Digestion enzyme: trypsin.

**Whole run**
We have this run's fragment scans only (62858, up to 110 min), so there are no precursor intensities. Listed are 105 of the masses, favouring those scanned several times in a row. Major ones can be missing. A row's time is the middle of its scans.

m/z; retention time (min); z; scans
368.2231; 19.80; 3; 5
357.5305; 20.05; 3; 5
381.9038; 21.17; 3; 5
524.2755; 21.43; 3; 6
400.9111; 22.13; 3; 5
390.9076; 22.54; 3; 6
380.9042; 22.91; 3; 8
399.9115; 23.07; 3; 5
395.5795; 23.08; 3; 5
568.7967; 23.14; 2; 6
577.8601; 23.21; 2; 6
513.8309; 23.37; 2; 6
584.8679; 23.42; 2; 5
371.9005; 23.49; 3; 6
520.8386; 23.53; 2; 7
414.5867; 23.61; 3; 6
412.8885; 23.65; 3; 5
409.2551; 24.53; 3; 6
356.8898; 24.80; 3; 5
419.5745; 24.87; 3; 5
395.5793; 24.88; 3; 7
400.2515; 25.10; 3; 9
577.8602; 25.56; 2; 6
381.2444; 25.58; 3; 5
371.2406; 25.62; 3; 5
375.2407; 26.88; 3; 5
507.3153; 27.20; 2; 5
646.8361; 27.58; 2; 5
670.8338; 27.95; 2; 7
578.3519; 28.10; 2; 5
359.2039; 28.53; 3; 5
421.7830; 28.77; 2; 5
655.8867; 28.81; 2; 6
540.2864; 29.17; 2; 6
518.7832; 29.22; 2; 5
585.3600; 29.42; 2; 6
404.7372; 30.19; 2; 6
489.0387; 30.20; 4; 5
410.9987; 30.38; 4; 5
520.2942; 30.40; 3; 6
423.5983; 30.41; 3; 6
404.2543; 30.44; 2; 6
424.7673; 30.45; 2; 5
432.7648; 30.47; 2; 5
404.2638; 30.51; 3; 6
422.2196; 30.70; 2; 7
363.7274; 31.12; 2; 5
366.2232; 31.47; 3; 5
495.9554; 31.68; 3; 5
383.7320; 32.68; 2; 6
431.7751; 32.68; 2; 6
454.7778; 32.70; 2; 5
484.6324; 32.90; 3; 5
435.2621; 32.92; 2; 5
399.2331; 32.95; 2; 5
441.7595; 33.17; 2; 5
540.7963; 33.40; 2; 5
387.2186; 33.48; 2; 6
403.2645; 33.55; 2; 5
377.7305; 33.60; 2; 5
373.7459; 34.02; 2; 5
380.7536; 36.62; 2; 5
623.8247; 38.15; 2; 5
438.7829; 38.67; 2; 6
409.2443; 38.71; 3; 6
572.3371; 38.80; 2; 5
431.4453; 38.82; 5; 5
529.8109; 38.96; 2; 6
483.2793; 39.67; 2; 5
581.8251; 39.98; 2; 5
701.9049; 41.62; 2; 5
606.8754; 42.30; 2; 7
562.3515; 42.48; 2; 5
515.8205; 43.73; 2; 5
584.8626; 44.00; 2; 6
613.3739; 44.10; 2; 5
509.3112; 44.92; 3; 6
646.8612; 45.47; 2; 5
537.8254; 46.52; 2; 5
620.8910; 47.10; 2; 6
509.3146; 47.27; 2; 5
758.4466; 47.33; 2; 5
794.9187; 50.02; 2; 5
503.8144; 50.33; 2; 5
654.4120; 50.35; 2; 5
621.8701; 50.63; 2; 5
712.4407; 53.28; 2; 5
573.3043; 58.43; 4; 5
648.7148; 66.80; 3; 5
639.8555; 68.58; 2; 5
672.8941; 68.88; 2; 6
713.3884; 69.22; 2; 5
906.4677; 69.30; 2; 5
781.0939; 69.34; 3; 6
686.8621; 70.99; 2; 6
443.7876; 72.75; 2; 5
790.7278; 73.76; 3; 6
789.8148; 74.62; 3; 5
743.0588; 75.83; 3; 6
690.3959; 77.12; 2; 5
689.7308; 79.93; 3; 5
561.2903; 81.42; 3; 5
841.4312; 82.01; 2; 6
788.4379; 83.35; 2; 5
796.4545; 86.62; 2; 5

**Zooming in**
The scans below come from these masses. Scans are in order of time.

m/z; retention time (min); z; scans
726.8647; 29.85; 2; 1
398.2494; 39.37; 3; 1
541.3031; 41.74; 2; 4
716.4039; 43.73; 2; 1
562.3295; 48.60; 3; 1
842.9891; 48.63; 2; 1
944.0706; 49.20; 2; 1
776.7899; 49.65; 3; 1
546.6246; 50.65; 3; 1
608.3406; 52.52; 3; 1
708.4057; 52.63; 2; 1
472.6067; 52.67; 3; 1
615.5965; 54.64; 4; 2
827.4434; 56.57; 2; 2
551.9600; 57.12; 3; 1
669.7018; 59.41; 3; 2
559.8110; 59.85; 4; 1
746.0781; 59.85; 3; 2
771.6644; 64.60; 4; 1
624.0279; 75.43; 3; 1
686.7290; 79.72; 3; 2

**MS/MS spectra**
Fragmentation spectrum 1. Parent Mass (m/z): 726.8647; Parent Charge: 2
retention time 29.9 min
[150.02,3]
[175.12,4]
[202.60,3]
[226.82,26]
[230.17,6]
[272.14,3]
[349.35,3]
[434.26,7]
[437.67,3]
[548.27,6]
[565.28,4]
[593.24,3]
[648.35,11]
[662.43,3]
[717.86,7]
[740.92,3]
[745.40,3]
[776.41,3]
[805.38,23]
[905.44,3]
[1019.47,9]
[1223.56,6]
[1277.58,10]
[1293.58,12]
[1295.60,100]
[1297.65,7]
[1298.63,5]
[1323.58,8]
Top hit: (tmtpro)-EVDQQ(deam)ASTGGR - probable, 95%; else (tmtpro)-EVDQ(deam)QASTGGR - outside chance, 5%
The site of the modification is ambiguous.
Identified fragments, assuming the first: y(8) (805.38), b(3) (648.35), y(10) (1019.47), b(1) (434.26), precursor-H2O++ (717.86), y(6) (548.27), y(1) (175.12), y(3)-NH3 (272.14), b(4) (776.41), b(5) (905.44)

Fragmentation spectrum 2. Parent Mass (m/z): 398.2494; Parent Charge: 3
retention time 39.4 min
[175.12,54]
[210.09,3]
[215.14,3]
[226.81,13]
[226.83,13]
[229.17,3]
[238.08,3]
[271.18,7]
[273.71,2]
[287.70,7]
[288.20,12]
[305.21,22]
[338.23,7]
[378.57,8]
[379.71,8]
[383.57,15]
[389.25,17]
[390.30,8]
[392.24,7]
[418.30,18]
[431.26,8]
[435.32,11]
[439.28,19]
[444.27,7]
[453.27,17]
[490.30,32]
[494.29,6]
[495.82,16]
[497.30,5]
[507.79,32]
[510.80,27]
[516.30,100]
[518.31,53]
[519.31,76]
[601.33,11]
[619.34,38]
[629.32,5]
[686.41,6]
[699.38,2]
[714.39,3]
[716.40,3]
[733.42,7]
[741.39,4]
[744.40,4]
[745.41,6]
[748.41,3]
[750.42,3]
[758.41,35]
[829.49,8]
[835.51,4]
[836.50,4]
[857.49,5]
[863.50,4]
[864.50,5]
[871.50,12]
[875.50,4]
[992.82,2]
Top hit: (tmtpro)-LRETTLR - probable, 95%
Identified fragments: y(1) (175.12), y(5) (619.34), y(6)-NH3 (758.41), y(4) (490.30), tag ion (305.21), b(1) (418.30), y(3) (389.25), b(5)++ (453.27), y(2) (288.20), y(5)-H2O (601.33), a(1) (390.30), y(6)-NH3++ (379.71), precursor-H2O+++ (392.24), b(2)++ (287.70), y(2)-NH3 (271.18), b(5)-H2O++ (444.27), b(3)-NH3 (686.41)

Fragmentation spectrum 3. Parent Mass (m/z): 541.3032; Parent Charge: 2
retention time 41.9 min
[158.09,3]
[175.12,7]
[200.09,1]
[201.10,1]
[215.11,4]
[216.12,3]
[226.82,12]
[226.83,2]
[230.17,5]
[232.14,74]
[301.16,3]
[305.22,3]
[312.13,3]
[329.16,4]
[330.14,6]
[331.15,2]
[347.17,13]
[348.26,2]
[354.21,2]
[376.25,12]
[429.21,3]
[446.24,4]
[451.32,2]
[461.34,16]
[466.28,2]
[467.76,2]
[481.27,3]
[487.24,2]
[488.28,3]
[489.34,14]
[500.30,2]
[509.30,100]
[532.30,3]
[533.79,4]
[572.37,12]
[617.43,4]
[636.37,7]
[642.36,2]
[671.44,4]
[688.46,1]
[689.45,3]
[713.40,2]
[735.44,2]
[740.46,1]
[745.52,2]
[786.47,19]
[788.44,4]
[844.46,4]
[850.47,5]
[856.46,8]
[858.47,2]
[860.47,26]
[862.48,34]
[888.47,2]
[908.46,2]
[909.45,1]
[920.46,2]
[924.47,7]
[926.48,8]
Top hit: (tmtpro)-AIM(ox)VN(deam)GR - secure, 99%
Identified fragments: precursor-CH4SO++ (509.30), y(2) (232.14), b(5)-CH4SO (786.47), a(2) (461.34), b(2) (489.34), y(3) (347.17), b(1) (376.25), b(3)-CH4SO (572.37), y(1) (175.12), b(3) (636.37), y(3)-NH3 (330.14), b(5) (850.47), y(2)-NH3 (215.11), b(4)-CH4SO (671.44), y(3)-H2O (329.16), y(4) (446.24), tag ion (305.22), y(1)-NH3 (158.09), y(4)-NH3 (429.21), precursor-H2O++ (532.30), y(6)-CH4SO (642.36), a(1) (348.26), b(4) (735.44)

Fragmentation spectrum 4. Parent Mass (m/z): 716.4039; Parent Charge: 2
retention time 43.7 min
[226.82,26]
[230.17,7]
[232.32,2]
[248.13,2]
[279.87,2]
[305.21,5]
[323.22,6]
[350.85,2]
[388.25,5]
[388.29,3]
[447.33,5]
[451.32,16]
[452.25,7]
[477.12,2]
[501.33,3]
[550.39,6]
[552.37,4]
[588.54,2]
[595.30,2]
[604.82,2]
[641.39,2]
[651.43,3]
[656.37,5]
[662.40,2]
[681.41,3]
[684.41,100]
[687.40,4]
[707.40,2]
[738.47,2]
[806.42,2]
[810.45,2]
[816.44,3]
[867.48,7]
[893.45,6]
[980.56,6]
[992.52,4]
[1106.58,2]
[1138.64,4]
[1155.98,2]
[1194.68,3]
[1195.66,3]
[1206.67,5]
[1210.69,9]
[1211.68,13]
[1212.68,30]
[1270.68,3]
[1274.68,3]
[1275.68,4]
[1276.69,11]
Top hit: (tmtpro)-M(ox)IGEETK(tmtpro) - probable, 90%
Identified fragments: precursor-CH4SO++ (684.41), y(1) (451.32), b(1) (452.25), y(5) (867.48), y(6) (980.56), tag ion (305.21), y(2) (552.37), b(4)-CH4SO (687.40), y(3) (681.41), b(5)-CH4SO (816.44), b(2)-CH4SO (501.33), precursor-H2O++ (707.40), y(4) (810.45)

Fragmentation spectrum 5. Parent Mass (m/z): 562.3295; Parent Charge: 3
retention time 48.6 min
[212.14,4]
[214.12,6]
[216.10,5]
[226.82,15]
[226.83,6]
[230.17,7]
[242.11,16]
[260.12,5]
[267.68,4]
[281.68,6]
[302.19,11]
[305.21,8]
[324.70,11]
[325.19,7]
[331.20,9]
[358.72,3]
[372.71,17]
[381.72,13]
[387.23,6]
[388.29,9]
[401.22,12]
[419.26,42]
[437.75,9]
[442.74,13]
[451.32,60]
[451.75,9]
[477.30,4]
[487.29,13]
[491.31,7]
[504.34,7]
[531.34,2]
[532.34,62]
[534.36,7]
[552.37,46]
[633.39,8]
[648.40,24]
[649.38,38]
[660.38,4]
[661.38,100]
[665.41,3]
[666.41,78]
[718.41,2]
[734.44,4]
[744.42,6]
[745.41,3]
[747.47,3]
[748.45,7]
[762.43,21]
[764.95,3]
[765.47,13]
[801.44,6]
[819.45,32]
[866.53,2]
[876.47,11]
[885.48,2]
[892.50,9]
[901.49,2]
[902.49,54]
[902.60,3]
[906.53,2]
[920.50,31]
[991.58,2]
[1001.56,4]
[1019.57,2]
Top hit: (tmtpro)-NLETGTVNTK(tmtpro) - secure, 99%
Identified fragments: b(3) (661.38), y(3) (666.41), b(2) (532.34), y(1) (451.32), b(6)-H2O (902.49), y(2) (552.37), b(1) (419.26), y(3)-NH3 (649.38), b(5) (819.45), b(6) (920.50), y(3)-H2O (648.40), b(4) (762.43), int. TGT-H2O (242.11), y(4) (765.47), y(3)-H2O++ (324.70), a(6) (892.50), tag ion (305.21), a(3) (633.39), y(4)-NH3 (748.45), a(2) (504.34), y(2)-H2O (534.36), y(3)-NH3++ (325.19), b(5)-H2O (801.44), b(4)-H2O (744.42), int. VN (214.12), int. NT (216.10), int. TGT (260.12), b(7)-H2O (1001.56), y(2)-H2O++ (267.68), a(4) (734.44), y(4)-H2O (747.47), b(4)-NH3 (745.41), b(7) (1019.57), a(7) (991.58), y(5) (866.53), y(6)-NH3 (906.53)

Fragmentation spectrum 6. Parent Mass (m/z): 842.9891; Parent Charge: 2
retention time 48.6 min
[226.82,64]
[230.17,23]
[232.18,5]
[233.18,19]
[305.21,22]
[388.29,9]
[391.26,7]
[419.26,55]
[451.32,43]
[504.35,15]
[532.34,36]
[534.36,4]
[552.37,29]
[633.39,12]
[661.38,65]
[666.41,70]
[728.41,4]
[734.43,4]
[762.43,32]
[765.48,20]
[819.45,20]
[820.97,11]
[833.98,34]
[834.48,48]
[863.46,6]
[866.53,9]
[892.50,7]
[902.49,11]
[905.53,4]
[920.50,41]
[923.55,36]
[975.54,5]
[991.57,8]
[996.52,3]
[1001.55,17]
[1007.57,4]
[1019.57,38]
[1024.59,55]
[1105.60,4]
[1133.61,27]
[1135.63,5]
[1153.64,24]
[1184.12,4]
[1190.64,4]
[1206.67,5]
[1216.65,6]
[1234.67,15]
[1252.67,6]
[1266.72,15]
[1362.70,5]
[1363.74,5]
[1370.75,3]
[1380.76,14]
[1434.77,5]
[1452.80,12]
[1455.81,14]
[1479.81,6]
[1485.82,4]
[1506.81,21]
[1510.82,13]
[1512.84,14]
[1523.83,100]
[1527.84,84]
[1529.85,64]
Same neutral mass as scan 5, at another charge and at about the same time. The peaks in common include that scan's b(5), b(6), b(7), y(1), y(2), y(3), y(4) and y(5).
Top hit: (tmtpro)-NLETGTVNTK(tmtpro) - secure, 99%
Identified fragments: y(3) (666.41), b(3) (661.38), b(1) (419.26), y(7) (1024.59), precursor-NH3++ (834.48), y(1) (451.32), b(6) (920.50), b(7) (1019.57), y(6) (923.55), b(2) (532.34), precursor-H2O++ (833.98), b(4) (762.43), y(2) (552.37), b(8) (1133.61), y(8) (1153.64), tag ion (305.21), y(4) (765.48), b(5) (819.45), b(7)-H2O (1001.55), a(2) (504.35), b(9) (1234.67), y(9) (1266.72), a(3) (633.39), b(6)-H2O (902.49), y(5) (866.53), a(7) (991.57), a(1) (391.26), a(6) (892.50), b(9)-H2O (1216.65), a(9) (1206.67), y(8)-H2O (1135.63), y(7)-NH3 (1007.57), y(6)-H2O (905.53), a(4) (734.43), y(2)-H2O (534.36)

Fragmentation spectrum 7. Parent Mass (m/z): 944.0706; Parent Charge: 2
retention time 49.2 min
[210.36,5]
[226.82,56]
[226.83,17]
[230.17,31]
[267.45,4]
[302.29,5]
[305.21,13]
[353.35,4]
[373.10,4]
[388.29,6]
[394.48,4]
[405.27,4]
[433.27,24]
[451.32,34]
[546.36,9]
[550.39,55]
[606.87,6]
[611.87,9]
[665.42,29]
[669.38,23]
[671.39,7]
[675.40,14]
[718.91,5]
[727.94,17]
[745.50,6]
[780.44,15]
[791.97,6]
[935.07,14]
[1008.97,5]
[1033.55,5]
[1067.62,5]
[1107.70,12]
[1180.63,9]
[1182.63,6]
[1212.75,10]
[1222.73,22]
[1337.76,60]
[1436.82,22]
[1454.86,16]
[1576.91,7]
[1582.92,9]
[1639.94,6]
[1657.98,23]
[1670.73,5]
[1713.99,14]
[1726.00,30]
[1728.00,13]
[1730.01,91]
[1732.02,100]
Top hit: (tmtpro)-QLEK(tmtpro)DDVK(tmtpro) - secure, 99%
Identified fragments: b(6) (1337.76), y(2) (550.39), y(1) (451.32), y(3) (665.42), b(1) (433.27), b(6)++ (669.38), b(5) (1222.73), b(7) (1436.82), y(7)++ (727.94), y(7) (1454.86), y(4) (780.44), b(3) (675.40), precursor-H2O++ (935.07), tag ion (305.21), b(4) (1107.70), y(5) (1212.75), b(5)++ (611.87), b(2) (546.36), y(6)++ (671.39), y(5)++ (606.87), b(7)++ (718.91), a(1) (405.27)

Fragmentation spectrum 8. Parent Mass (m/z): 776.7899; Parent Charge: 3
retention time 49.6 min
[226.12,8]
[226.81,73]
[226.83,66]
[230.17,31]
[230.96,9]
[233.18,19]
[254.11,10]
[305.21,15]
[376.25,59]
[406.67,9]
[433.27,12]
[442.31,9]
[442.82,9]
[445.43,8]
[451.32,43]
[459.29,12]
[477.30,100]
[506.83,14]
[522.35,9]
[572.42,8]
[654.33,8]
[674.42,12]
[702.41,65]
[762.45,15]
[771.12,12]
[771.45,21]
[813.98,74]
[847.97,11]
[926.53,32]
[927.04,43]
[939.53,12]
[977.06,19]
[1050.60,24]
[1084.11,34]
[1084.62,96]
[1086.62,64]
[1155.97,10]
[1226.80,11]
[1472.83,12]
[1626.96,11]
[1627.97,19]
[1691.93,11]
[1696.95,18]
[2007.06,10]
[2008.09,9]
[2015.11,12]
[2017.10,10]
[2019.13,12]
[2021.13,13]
Top hit: (tmtpro)-ATPQPSSETLEK(tmtpro)K(tmtpro) - secure, 99%
Identified fragments: b(2) (477.30), y(9)++ (813.98), b(4) (702.41), b(1) (376.25), y(11)++ iso1 (927.04), y(1) (451.32), y(11)++ (926.53), y(12)++ (977.06), y(9) iso1 (1627.97), tag ion (305.21), y(3)++ (506.83), a(4) (674.42), b(2)-H2O (459.29), b(12)++ (939.53), precursor-NH3+++ (771.12), y(5) (1226.80), y(9) (1626.96), y(2)++ (442.31)

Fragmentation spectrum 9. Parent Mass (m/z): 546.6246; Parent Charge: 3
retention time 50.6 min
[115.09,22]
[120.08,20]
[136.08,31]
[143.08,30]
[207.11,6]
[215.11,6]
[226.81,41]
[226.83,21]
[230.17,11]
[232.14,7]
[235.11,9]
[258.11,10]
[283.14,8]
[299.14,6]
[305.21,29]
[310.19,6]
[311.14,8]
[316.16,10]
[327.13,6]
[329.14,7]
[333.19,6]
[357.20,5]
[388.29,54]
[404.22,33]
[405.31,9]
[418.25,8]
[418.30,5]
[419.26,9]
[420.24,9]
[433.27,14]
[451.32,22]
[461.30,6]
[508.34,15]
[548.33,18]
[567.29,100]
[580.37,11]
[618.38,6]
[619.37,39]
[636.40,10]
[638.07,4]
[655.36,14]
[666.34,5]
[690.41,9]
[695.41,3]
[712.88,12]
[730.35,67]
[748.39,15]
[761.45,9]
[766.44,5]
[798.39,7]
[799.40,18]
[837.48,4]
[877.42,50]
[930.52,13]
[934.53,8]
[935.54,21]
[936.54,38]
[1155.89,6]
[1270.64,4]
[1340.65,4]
Top hit: AAADK(tmtpro)FYYATGR - secure, 99%
Identified fragments: y(5) (567.29), y(6) (730.35), y(7) (877.42), int. ADK(tmtpro) (619.37), y(4) (404.22), imm Y (136.08), b(2) (143.08), tag ion (305.21), a(2) (115.09), imm F (120.08), int. DK(tmtpro) (548.33), y(10)++ (748.39), y(8)++ (655.36), y(9)++ (712.88), int. K(tmtpro)F (580.37), y(3)-NH3 (316.16), int. AAD (258.11), int. AADK(tmtpro) (690.41), b(5) (761.45), int. YA (235.11), b(4)-H2O (311.14), b(4) (329.14), y(2) (232.14), y(2)-NH3 (215.11), y(3) (333.19), int. YY (327.13), int. YY-CO (299.14), int. YA-CO (207.11), int. ADK(tmtpro)F (766.44), int. DK(tmtpro)F (695.41)

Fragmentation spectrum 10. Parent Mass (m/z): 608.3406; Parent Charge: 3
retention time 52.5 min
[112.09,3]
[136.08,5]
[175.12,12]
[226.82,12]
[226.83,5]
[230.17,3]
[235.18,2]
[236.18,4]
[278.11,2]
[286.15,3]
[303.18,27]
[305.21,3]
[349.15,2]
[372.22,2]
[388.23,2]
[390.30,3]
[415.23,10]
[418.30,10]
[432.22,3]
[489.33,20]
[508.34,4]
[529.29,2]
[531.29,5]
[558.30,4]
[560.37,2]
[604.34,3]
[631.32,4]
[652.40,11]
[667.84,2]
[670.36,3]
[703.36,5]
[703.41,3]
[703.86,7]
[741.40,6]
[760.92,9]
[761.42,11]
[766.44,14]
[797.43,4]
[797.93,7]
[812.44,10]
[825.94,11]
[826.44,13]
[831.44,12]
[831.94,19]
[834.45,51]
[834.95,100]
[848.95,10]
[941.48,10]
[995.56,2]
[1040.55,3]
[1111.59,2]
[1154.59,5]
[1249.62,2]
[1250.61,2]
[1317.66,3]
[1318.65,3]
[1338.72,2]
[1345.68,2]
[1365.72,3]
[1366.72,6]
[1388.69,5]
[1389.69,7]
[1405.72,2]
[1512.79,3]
Top hit: (tmtpro)-IAYNVEAARVEQR - secure, 99%
Identified fragments: y(2) (303.18), b(2) (489.33), b(4) (766.44), y(1) (175.12), b(11)++ iso1 (761.42), b(3) (652.40), y(7)++ (415.23), y(8)-NH3 (941.48), y(7)-NH3 (812.44), b(1) (418.30), b(11)++ (760.92), y(12)++ iso1 (703.86), y(12)-NH3 iso1 (1389.69), y(6)-NH3 (741.40), y(10)-NH3 (1154.59), y(12)++ (703.36), imm Y (136.08), y(4) (531.29), y(12)-NH3 (1388.69), y(11)-NH3 iso1 (1318.65), y(5)-NH3 (670.36), imm R-NH3 (112.09), y(2)-NH3 (286.15), tag ion (305.21), y(11)-NH3 (1317.66), y(3) (432.22), a(1) (390.30), y(9)-NH3 (1040.55), int. AYN (349.15), y(11)++ (667.84), y(12) (1405.72), y(9)++ (529.29)

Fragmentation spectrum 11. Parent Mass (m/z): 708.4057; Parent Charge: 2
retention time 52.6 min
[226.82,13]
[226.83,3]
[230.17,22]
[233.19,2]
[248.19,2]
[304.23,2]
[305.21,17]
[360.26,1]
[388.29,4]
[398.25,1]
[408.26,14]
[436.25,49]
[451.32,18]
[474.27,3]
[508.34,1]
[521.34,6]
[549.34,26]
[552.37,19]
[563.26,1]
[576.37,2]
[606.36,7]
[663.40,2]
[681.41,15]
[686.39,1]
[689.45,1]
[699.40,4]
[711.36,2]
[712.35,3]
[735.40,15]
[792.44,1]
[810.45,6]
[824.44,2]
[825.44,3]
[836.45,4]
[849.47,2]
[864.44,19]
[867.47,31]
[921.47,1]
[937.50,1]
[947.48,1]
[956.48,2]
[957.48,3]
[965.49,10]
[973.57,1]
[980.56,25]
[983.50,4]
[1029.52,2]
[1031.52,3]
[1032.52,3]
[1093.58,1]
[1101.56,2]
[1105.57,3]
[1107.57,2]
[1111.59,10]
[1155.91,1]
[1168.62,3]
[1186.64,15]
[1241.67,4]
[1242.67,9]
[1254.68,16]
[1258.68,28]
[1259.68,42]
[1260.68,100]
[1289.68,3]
Compared with scan 4, this peptide measures about 16.00 Da lighter. Recurring here: scan 4's y(1), y(2), y(3), y(4), y(5) and y(6). Moved by the same mass: that scan's b(1) to 436.25.
Top hit: (tmtpro)-MIGEETK(tmtpro) - secure, 99%
Identified fragments: b(1) (436.25), y(5) (867.47), b(2) (549.34), y(6) (980.56), b(5) (864.44), y(2) (552.37), y(1) (451.32), tag ion (305.21), y(3) (681.41), b(4) (735.40), a(1) (408.26), b(6) (965.49), b(3) (606.36), y(4) (810.45), a(2) (521.34), precursor-H2O++ (699.40), a(5) (836.45), y(5)-H2O (849.47), y(3)-H2O (663.40), a(6) (937.50), b(6)-H2O (947.48), y(4)-H2O (792.44)

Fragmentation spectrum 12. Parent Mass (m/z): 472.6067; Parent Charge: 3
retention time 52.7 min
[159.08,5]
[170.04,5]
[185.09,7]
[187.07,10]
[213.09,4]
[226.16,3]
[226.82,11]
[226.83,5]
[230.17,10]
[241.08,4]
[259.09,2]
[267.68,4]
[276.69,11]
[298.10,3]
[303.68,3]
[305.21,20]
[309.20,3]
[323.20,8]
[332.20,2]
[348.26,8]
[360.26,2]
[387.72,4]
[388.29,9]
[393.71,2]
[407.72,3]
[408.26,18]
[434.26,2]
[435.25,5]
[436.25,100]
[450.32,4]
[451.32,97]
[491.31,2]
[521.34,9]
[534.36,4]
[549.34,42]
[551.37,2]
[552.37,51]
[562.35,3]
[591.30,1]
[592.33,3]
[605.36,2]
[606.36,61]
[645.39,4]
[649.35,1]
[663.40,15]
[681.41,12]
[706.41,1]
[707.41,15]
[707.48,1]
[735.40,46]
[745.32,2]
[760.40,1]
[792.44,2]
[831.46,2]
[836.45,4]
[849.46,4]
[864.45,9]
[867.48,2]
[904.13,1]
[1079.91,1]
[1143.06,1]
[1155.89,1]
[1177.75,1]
Same neutral mass as scan 11, in a different charge state and at about the same time. Recurring here: scan 11's b(2), b(3), b(4), b(5), y(1), y(2), y(3) and y(5).
Top hit: (tmtpro)-MIGEETK(tmtpro) - secure, 99%
Identified fragments: b(1) (436.25), y(1) (451.32), b(3) (606.36), y(2) (552.37), b(4) (735.40), b(2) (549.34), tag ion (305.21), a(1) (408.26), a(4) (707.41), y(3)-H2O (663.40), y(3) (681.41), y(2)++ (276.69), int. GE (187.07), b(5) (864.45), a(2) (521.34), int. GE-CO (159.08), y(2)-H2O++ (267.68), y(2)-H2O (534.36), int. EE-H2O (241.08), y(5)-H2O (849.46), a(5) (836.45), y(1)++ (226.16), int. EE (259.09), y(3)-H2O++ (332.20), y(5) (867.48), y(4)-H2O (792.44)

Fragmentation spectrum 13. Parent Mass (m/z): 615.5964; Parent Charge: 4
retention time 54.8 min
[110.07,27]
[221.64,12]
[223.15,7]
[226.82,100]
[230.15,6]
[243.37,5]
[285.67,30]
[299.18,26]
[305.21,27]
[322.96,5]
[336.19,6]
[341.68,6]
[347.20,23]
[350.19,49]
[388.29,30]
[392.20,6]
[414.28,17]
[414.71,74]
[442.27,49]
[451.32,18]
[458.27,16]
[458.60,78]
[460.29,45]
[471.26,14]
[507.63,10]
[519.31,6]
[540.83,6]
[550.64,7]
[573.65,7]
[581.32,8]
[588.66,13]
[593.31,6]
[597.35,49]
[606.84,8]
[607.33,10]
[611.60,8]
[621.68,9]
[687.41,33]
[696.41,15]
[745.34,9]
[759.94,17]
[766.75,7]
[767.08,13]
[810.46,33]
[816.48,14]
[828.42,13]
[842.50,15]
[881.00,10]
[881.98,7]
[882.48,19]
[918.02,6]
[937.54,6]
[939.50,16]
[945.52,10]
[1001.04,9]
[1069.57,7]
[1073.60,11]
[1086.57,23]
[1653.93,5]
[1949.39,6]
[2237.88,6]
Top hit: (tmtpro)-HQEELK(tmtpro)FENVHLATR - secure, 99%
Identified fragments: b(6)+++ (458.60), b(4)++ (414.71), b(1) (442.27), y(5) (597.35), b(3)++ (350.19), y(4) (460.29), y(7) (810.46), b(6)++ (687.41), b(2)++ (285.67), imm H (110.07), tag ion (305.21), y(5)++ (299.18), y(9) (1086.57), y(3) (347.20), b(9)++ (882.48), a(1) (414.28), y(10)++ (759.94), y(8) (939.50), y(6) (696.41), y(11)++ (816.48), b(5)++ (471.26), b(4) (828.42), b(9)+++ (588.66), b(1)++ (221.64), y(12)++ (881.00), b(7)+++ (507.63), y(13)++ (945.52), y(14)-NH3++ (1001.04), b(10)+++ (621.68), b(8)+++ (550.64), b(3)-NH3++ (341.68)

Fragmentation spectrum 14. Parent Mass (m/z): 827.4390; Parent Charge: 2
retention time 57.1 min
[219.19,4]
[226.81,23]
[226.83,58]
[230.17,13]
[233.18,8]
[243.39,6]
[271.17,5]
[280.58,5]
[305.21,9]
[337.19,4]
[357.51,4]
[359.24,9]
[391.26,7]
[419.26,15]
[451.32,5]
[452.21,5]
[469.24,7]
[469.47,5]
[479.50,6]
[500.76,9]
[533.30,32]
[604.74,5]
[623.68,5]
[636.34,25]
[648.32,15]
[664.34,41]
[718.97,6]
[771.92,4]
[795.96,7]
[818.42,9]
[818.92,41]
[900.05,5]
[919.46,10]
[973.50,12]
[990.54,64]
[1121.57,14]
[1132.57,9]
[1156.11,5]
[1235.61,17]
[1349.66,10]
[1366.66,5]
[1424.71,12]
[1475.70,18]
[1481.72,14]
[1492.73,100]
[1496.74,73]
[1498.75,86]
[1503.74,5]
Top hit: (tmtpro)-NNMPGTVNYALR - secure, 99%
Identified fragments: y(9) (990.54), precursor-NH3++ (818.92), b(3) (664.34), b(2) (533.30), y(5) (636.34), y(11) (1235.61), b(1) (419.26), y(10) (1121.57), y(9)-NH3 (973.50), b(6) (919.46), b(10)-NH3 (1349.66), b(5) (818.42), tag ion (305.21), b(8) (1132.57), y(3) (359.24), a(1) (391.26), int. PGTVN (469.24), b(10) (1366.66), y(2)-NH3 (271.17)

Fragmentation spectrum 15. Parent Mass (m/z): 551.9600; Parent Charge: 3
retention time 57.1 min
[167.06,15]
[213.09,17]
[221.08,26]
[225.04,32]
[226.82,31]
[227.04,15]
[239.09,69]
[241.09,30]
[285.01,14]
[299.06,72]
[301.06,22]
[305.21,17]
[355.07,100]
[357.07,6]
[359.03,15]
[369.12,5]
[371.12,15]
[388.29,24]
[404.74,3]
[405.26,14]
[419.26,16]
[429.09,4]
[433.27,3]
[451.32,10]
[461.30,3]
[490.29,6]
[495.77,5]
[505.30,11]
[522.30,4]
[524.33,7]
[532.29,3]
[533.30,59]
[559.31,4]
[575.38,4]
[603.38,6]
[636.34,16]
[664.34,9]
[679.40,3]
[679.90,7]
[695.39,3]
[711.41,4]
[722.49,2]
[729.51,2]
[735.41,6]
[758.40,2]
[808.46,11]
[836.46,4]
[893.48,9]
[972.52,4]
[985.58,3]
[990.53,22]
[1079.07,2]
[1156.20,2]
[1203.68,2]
The same neutral mass as scan 14, at another charge and at about the same time. The peaks in common include scan 14's b(1), b(2), b(3), y(5) and y(9).
Top hit: (tmtpro)-NNMPGTVNYALR - secure, 99%
Identified fragments: b(2) (533.30), y(9) (990.53), tag ion (305.21), b(1) (419.26), y(5) (636.34), a(2) (505.30), b(3) (664.34), y(8) (893.48), y(6) (735.41), y(9)++ (495.77), y(4) (522.30), y(9)-H2O (972.52), y(7) (836.46)

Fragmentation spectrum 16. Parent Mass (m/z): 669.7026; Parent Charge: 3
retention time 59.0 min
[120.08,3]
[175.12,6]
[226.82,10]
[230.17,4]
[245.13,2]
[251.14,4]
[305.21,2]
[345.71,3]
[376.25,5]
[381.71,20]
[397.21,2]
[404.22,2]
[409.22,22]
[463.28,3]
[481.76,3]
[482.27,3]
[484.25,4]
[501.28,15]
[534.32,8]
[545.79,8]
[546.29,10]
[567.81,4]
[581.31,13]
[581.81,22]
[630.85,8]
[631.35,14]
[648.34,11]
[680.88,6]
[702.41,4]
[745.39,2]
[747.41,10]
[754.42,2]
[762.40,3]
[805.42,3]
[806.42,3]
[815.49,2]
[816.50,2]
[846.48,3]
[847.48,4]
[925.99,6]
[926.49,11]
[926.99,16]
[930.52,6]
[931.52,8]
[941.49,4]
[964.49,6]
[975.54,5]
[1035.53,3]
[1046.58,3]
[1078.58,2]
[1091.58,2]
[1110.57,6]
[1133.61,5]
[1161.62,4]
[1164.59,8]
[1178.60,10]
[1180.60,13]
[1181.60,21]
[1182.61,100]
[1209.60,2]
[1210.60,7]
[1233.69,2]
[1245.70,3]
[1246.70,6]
Top hit: (tmtpro)-RGEDISAGAVVFPAGTR - secure, 99%
Identified fragments: b(4)++ (381.71), y(5) (501.28), b(9)++ (581.31), y(6) (648.34), y(7) (747.41), b(8)++ iso1 (546.29), b(8)++ (545.79), b(10)++ (630.85), y(1) (175.12), a(9) (1133.61), y(5)-NH3 (484.25), y(5)++ (251.14), b(9) (1161.62), y(8) (846.48), b(6)++ iso1 (482.27), b(6)++ (481.76), imm F (120.08), y(13) (1245.70), b(4) (762.40), y(15)++ (745.39), tag ion (305.21), y(4) (404.22)

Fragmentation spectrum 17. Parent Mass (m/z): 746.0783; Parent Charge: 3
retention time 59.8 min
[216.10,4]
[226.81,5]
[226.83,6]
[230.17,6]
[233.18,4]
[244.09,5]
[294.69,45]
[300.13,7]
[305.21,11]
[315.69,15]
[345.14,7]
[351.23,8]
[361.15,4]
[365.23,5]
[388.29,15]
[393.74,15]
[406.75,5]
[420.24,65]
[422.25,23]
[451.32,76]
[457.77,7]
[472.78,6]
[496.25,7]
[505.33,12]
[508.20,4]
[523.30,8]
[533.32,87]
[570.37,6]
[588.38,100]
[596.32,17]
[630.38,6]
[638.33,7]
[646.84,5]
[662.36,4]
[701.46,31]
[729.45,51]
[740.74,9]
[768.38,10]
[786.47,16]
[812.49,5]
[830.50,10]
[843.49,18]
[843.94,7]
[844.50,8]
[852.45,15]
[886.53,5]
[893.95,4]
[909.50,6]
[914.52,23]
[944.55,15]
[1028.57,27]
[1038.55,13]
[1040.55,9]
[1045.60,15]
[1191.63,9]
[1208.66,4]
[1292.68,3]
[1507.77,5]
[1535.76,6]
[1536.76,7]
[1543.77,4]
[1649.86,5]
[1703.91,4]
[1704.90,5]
Top hit: (tmtpro)-DIPVGGANYTNEIHK(tmtpro) - secure, 99%
Identified fragments: y(2) (588.38), b(2) (533.32), y(1) (451.32), b(1) (420.24), b(4) (729.45), y(2)++ (294.69), y(3) (701.46), b(8) (1028.57), b(7) (914.52), b(6) (843.49), y(7)-NH3++ (596.32), b(5) (786.47), y(6) (1045.60), y(13)++ (852.45), y(5) (944.55), a(2) (505.33), tag ion (305.21), y(4) (830.50), b(9) (1191.63), y(3)++ (351.23), y(6)++ (523.30), int. GGAN (300.13), y(13)-NH3++ (843.94), b(12) iso1 (1536.76), int. PVGGAN (496.25), int. TNE (345.14), b(12) (1535.76), b(3) (630.38), y(2)-H2O (570.37), y(5)++ (472.78), y(11) (1507.77), y(13) iso1 (1704.90), int. NE (244.09), y(4)-H2O++ (406.75), a(7) (886.53), y(4)-H2O (812.49), int. YTNE (508.20), y(13) (1703.91), int. TN (216.10), y(7) (1208.66), b(10) (1292.68)

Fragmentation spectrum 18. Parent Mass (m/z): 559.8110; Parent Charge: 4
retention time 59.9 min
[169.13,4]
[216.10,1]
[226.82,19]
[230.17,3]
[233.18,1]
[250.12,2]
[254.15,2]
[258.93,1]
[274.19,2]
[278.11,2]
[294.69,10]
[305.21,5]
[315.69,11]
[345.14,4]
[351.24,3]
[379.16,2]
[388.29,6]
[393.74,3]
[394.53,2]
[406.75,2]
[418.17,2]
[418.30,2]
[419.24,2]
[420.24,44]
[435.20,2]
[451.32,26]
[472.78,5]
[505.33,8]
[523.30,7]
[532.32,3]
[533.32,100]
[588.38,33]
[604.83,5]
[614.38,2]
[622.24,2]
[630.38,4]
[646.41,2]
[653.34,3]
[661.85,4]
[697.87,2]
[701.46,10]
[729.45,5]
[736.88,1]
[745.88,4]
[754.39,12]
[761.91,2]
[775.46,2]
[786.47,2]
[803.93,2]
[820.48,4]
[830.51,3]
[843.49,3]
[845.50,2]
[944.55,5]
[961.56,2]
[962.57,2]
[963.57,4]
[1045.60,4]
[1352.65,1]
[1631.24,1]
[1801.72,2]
Same neutral mass as scan 17, in a different charge state and at about the same time. Shared peaks include that scan's y(2)++, y(3), y(3)++, y(4), y(5), y(5)++, y(6) and y(6)++.
Top hit: (tmtpro)-DIPVGGANYTNEIHK(tmtpro) - secure, 99%
Identified fragments: b(2) (533.32), b(1) (420.24), y(2) (588.38), y(1) (451.32), y(11)++ (754.39), y(3) (701.46), y(2)++ (294.69), a(2) (505.33), y(6)++ (523.30), tag ion (305.21), b(4) (729.45), y(5)++ (472.78), y(7)++ (604.83), y(5) (944.55), int. TNE (345.14), y(8)++ (661.85), b(3) (630.38), y(6) (1045.60), y(11)-NH3++ (745.88), y(3)++ (351.24), y(8)-NH3++ (653.34), y(4) (830.51), b(6) (843.49), int. NY-CO (250.12), int. NY (278.11), y(12)++ (803.93), b(5) (786.47), int. NYT (379.16), y(4)-H2O++ (406.75), int. PVG (254.15), int. TN (216.10)

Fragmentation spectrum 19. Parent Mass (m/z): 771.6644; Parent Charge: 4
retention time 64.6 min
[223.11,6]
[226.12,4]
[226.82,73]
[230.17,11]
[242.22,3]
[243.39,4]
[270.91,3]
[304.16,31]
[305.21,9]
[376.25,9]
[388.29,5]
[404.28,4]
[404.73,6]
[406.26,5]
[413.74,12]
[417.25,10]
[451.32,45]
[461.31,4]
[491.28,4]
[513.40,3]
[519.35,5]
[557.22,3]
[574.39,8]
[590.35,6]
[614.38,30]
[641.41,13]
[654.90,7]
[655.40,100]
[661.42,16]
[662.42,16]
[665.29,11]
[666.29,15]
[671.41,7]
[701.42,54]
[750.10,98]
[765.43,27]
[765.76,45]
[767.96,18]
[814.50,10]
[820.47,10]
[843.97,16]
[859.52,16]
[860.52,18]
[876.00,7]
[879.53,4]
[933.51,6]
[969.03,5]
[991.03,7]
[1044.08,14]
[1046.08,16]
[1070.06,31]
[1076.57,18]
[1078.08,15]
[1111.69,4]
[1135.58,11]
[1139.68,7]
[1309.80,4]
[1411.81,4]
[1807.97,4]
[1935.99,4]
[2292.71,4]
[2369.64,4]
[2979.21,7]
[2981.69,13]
Top hit: (tmtpro)-TIVSDGK(tmtpro)PQTDN(deam)DTGMISYK(tmtpro) - secure, 98%
Identified fragments: b(7)++ (655.40), y(3) (701.42), y(1) (451.32), b(15)++ (1070.06), y(2) (614.38), b(9)++ (767.96), b(16)++ (1135.58), b(5) (820.47), y(4) (814.50), tag ion (305.21), b(13)++ (991.03), b(11)++ (876.00), b(12)++ (933.51), b(1) (406.26), b(2) (519.35), b(7) (1309.80), int. PQTDN(deam) (557.22)

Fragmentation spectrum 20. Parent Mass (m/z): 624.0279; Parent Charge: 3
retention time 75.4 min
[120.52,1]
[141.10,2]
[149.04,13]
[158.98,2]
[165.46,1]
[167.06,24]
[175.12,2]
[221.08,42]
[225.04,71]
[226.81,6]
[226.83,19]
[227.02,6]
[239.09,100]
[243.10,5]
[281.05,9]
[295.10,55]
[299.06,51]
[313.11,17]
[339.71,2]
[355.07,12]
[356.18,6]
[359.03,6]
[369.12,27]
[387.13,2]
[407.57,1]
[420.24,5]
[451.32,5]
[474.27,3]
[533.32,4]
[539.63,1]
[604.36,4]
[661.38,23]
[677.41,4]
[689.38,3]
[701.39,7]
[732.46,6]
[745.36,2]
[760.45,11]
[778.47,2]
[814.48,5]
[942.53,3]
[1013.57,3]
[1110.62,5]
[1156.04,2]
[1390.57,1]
Top hit: (tmtpro)-DIAGVPAQINIAEVR - probable, 90%
Identified fragments: b(4) (661.38), b(5) (760.45), y(6) (701.39), a(5) (732.46), y(10) (1110.62), y(7) (814.48), b(1) (420.24), b(3) (604.36), b(2) (533.32), y(4) (474.27), y(9) (1013.57), y(8) (942.53), y(1) (175.12)

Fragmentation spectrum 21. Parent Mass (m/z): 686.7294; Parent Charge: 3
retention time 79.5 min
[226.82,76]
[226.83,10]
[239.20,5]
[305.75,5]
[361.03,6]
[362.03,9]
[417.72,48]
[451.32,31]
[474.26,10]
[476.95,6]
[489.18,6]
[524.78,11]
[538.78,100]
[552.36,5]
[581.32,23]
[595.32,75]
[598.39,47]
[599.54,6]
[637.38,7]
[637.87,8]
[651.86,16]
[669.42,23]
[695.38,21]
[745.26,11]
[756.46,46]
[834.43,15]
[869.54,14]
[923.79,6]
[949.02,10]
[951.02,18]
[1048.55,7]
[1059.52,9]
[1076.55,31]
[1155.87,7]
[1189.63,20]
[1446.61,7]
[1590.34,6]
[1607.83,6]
Top hit: (tmtpro)-REEDLEIISAFK(tmtpro) - secure, 99%
Identified fragments: b(6)++ (538.78), b(7)++ (595.32), b(4)++ (417.72), y(2) (598.39), y(4) (756.46), b(6) (1076.55), y(1) (451.32), y(3) (669.42), b(9)++ (695.38), b(7) (1189.63), b(8)++ (651.86), b(4) (834.43), y(5) (869.54), b(5)++ (474.26), b(6)-NH3 (1059.52), a(6) (1048.55)

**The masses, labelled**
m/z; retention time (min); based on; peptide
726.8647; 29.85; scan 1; (tmtpro)-EVDQQ(deam)ASTGGR (site uncertain)
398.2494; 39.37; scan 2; (tmtpro)-LRETTLR
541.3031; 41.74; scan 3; (tmtpro)-AIM(ox)VN(deam)GR
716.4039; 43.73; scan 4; (tmtpro)-M(ox)IGEETK(tmtpro)
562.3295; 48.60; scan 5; (tmtpro)-NLETGTVNTK(tmtpro)
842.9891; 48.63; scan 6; (tmtpro)-NLETGTVNTK(tmtpro)
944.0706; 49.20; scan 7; (tmtpro)-QLEK(tmtpro)DDVK(tmtpro)
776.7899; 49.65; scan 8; (tmtpro)-ATPQPSSETLEK(tmtpro)K(tmtpro)
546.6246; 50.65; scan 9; AAADK(tmtpro)FYYATGR
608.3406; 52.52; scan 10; (tmtpro)-IAYNVEAARVEQR
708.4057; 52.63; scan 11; (tmtpro)-MIGEETK(tmtpro)
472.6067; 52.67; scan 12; (tmtpro)-MIGEETK(tmtpro)
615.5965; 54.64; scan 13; (tmtpro)-HQEELK(tmtpro)FENVHLATR
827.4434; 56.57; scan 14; (tmtpro)-NNMPGTVNYALR
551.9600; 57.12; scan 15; (tmtpro)-NNMPGTVNYALR
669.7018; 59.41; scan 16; (tmtpro)-RGEDISAGAVVFPAGTR
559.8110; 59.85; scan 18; (tmtpro)-DIPVGGANYTNEIHK(tmtpro)
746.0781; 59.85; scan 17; (tmtpro)-DIPVGGANYTNEIHK(tmtpro)
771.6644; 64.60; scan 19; (tmtpro)-TIVSDGK(tmtpro)PQTDN(deam)DTGMISYK(tmtpro)
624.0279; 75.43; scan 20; (tmtpro)-DIAGVPAQINIAEVR
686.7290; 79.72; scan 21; (tmtpro)-REEDLEIISAFK(tmtpro)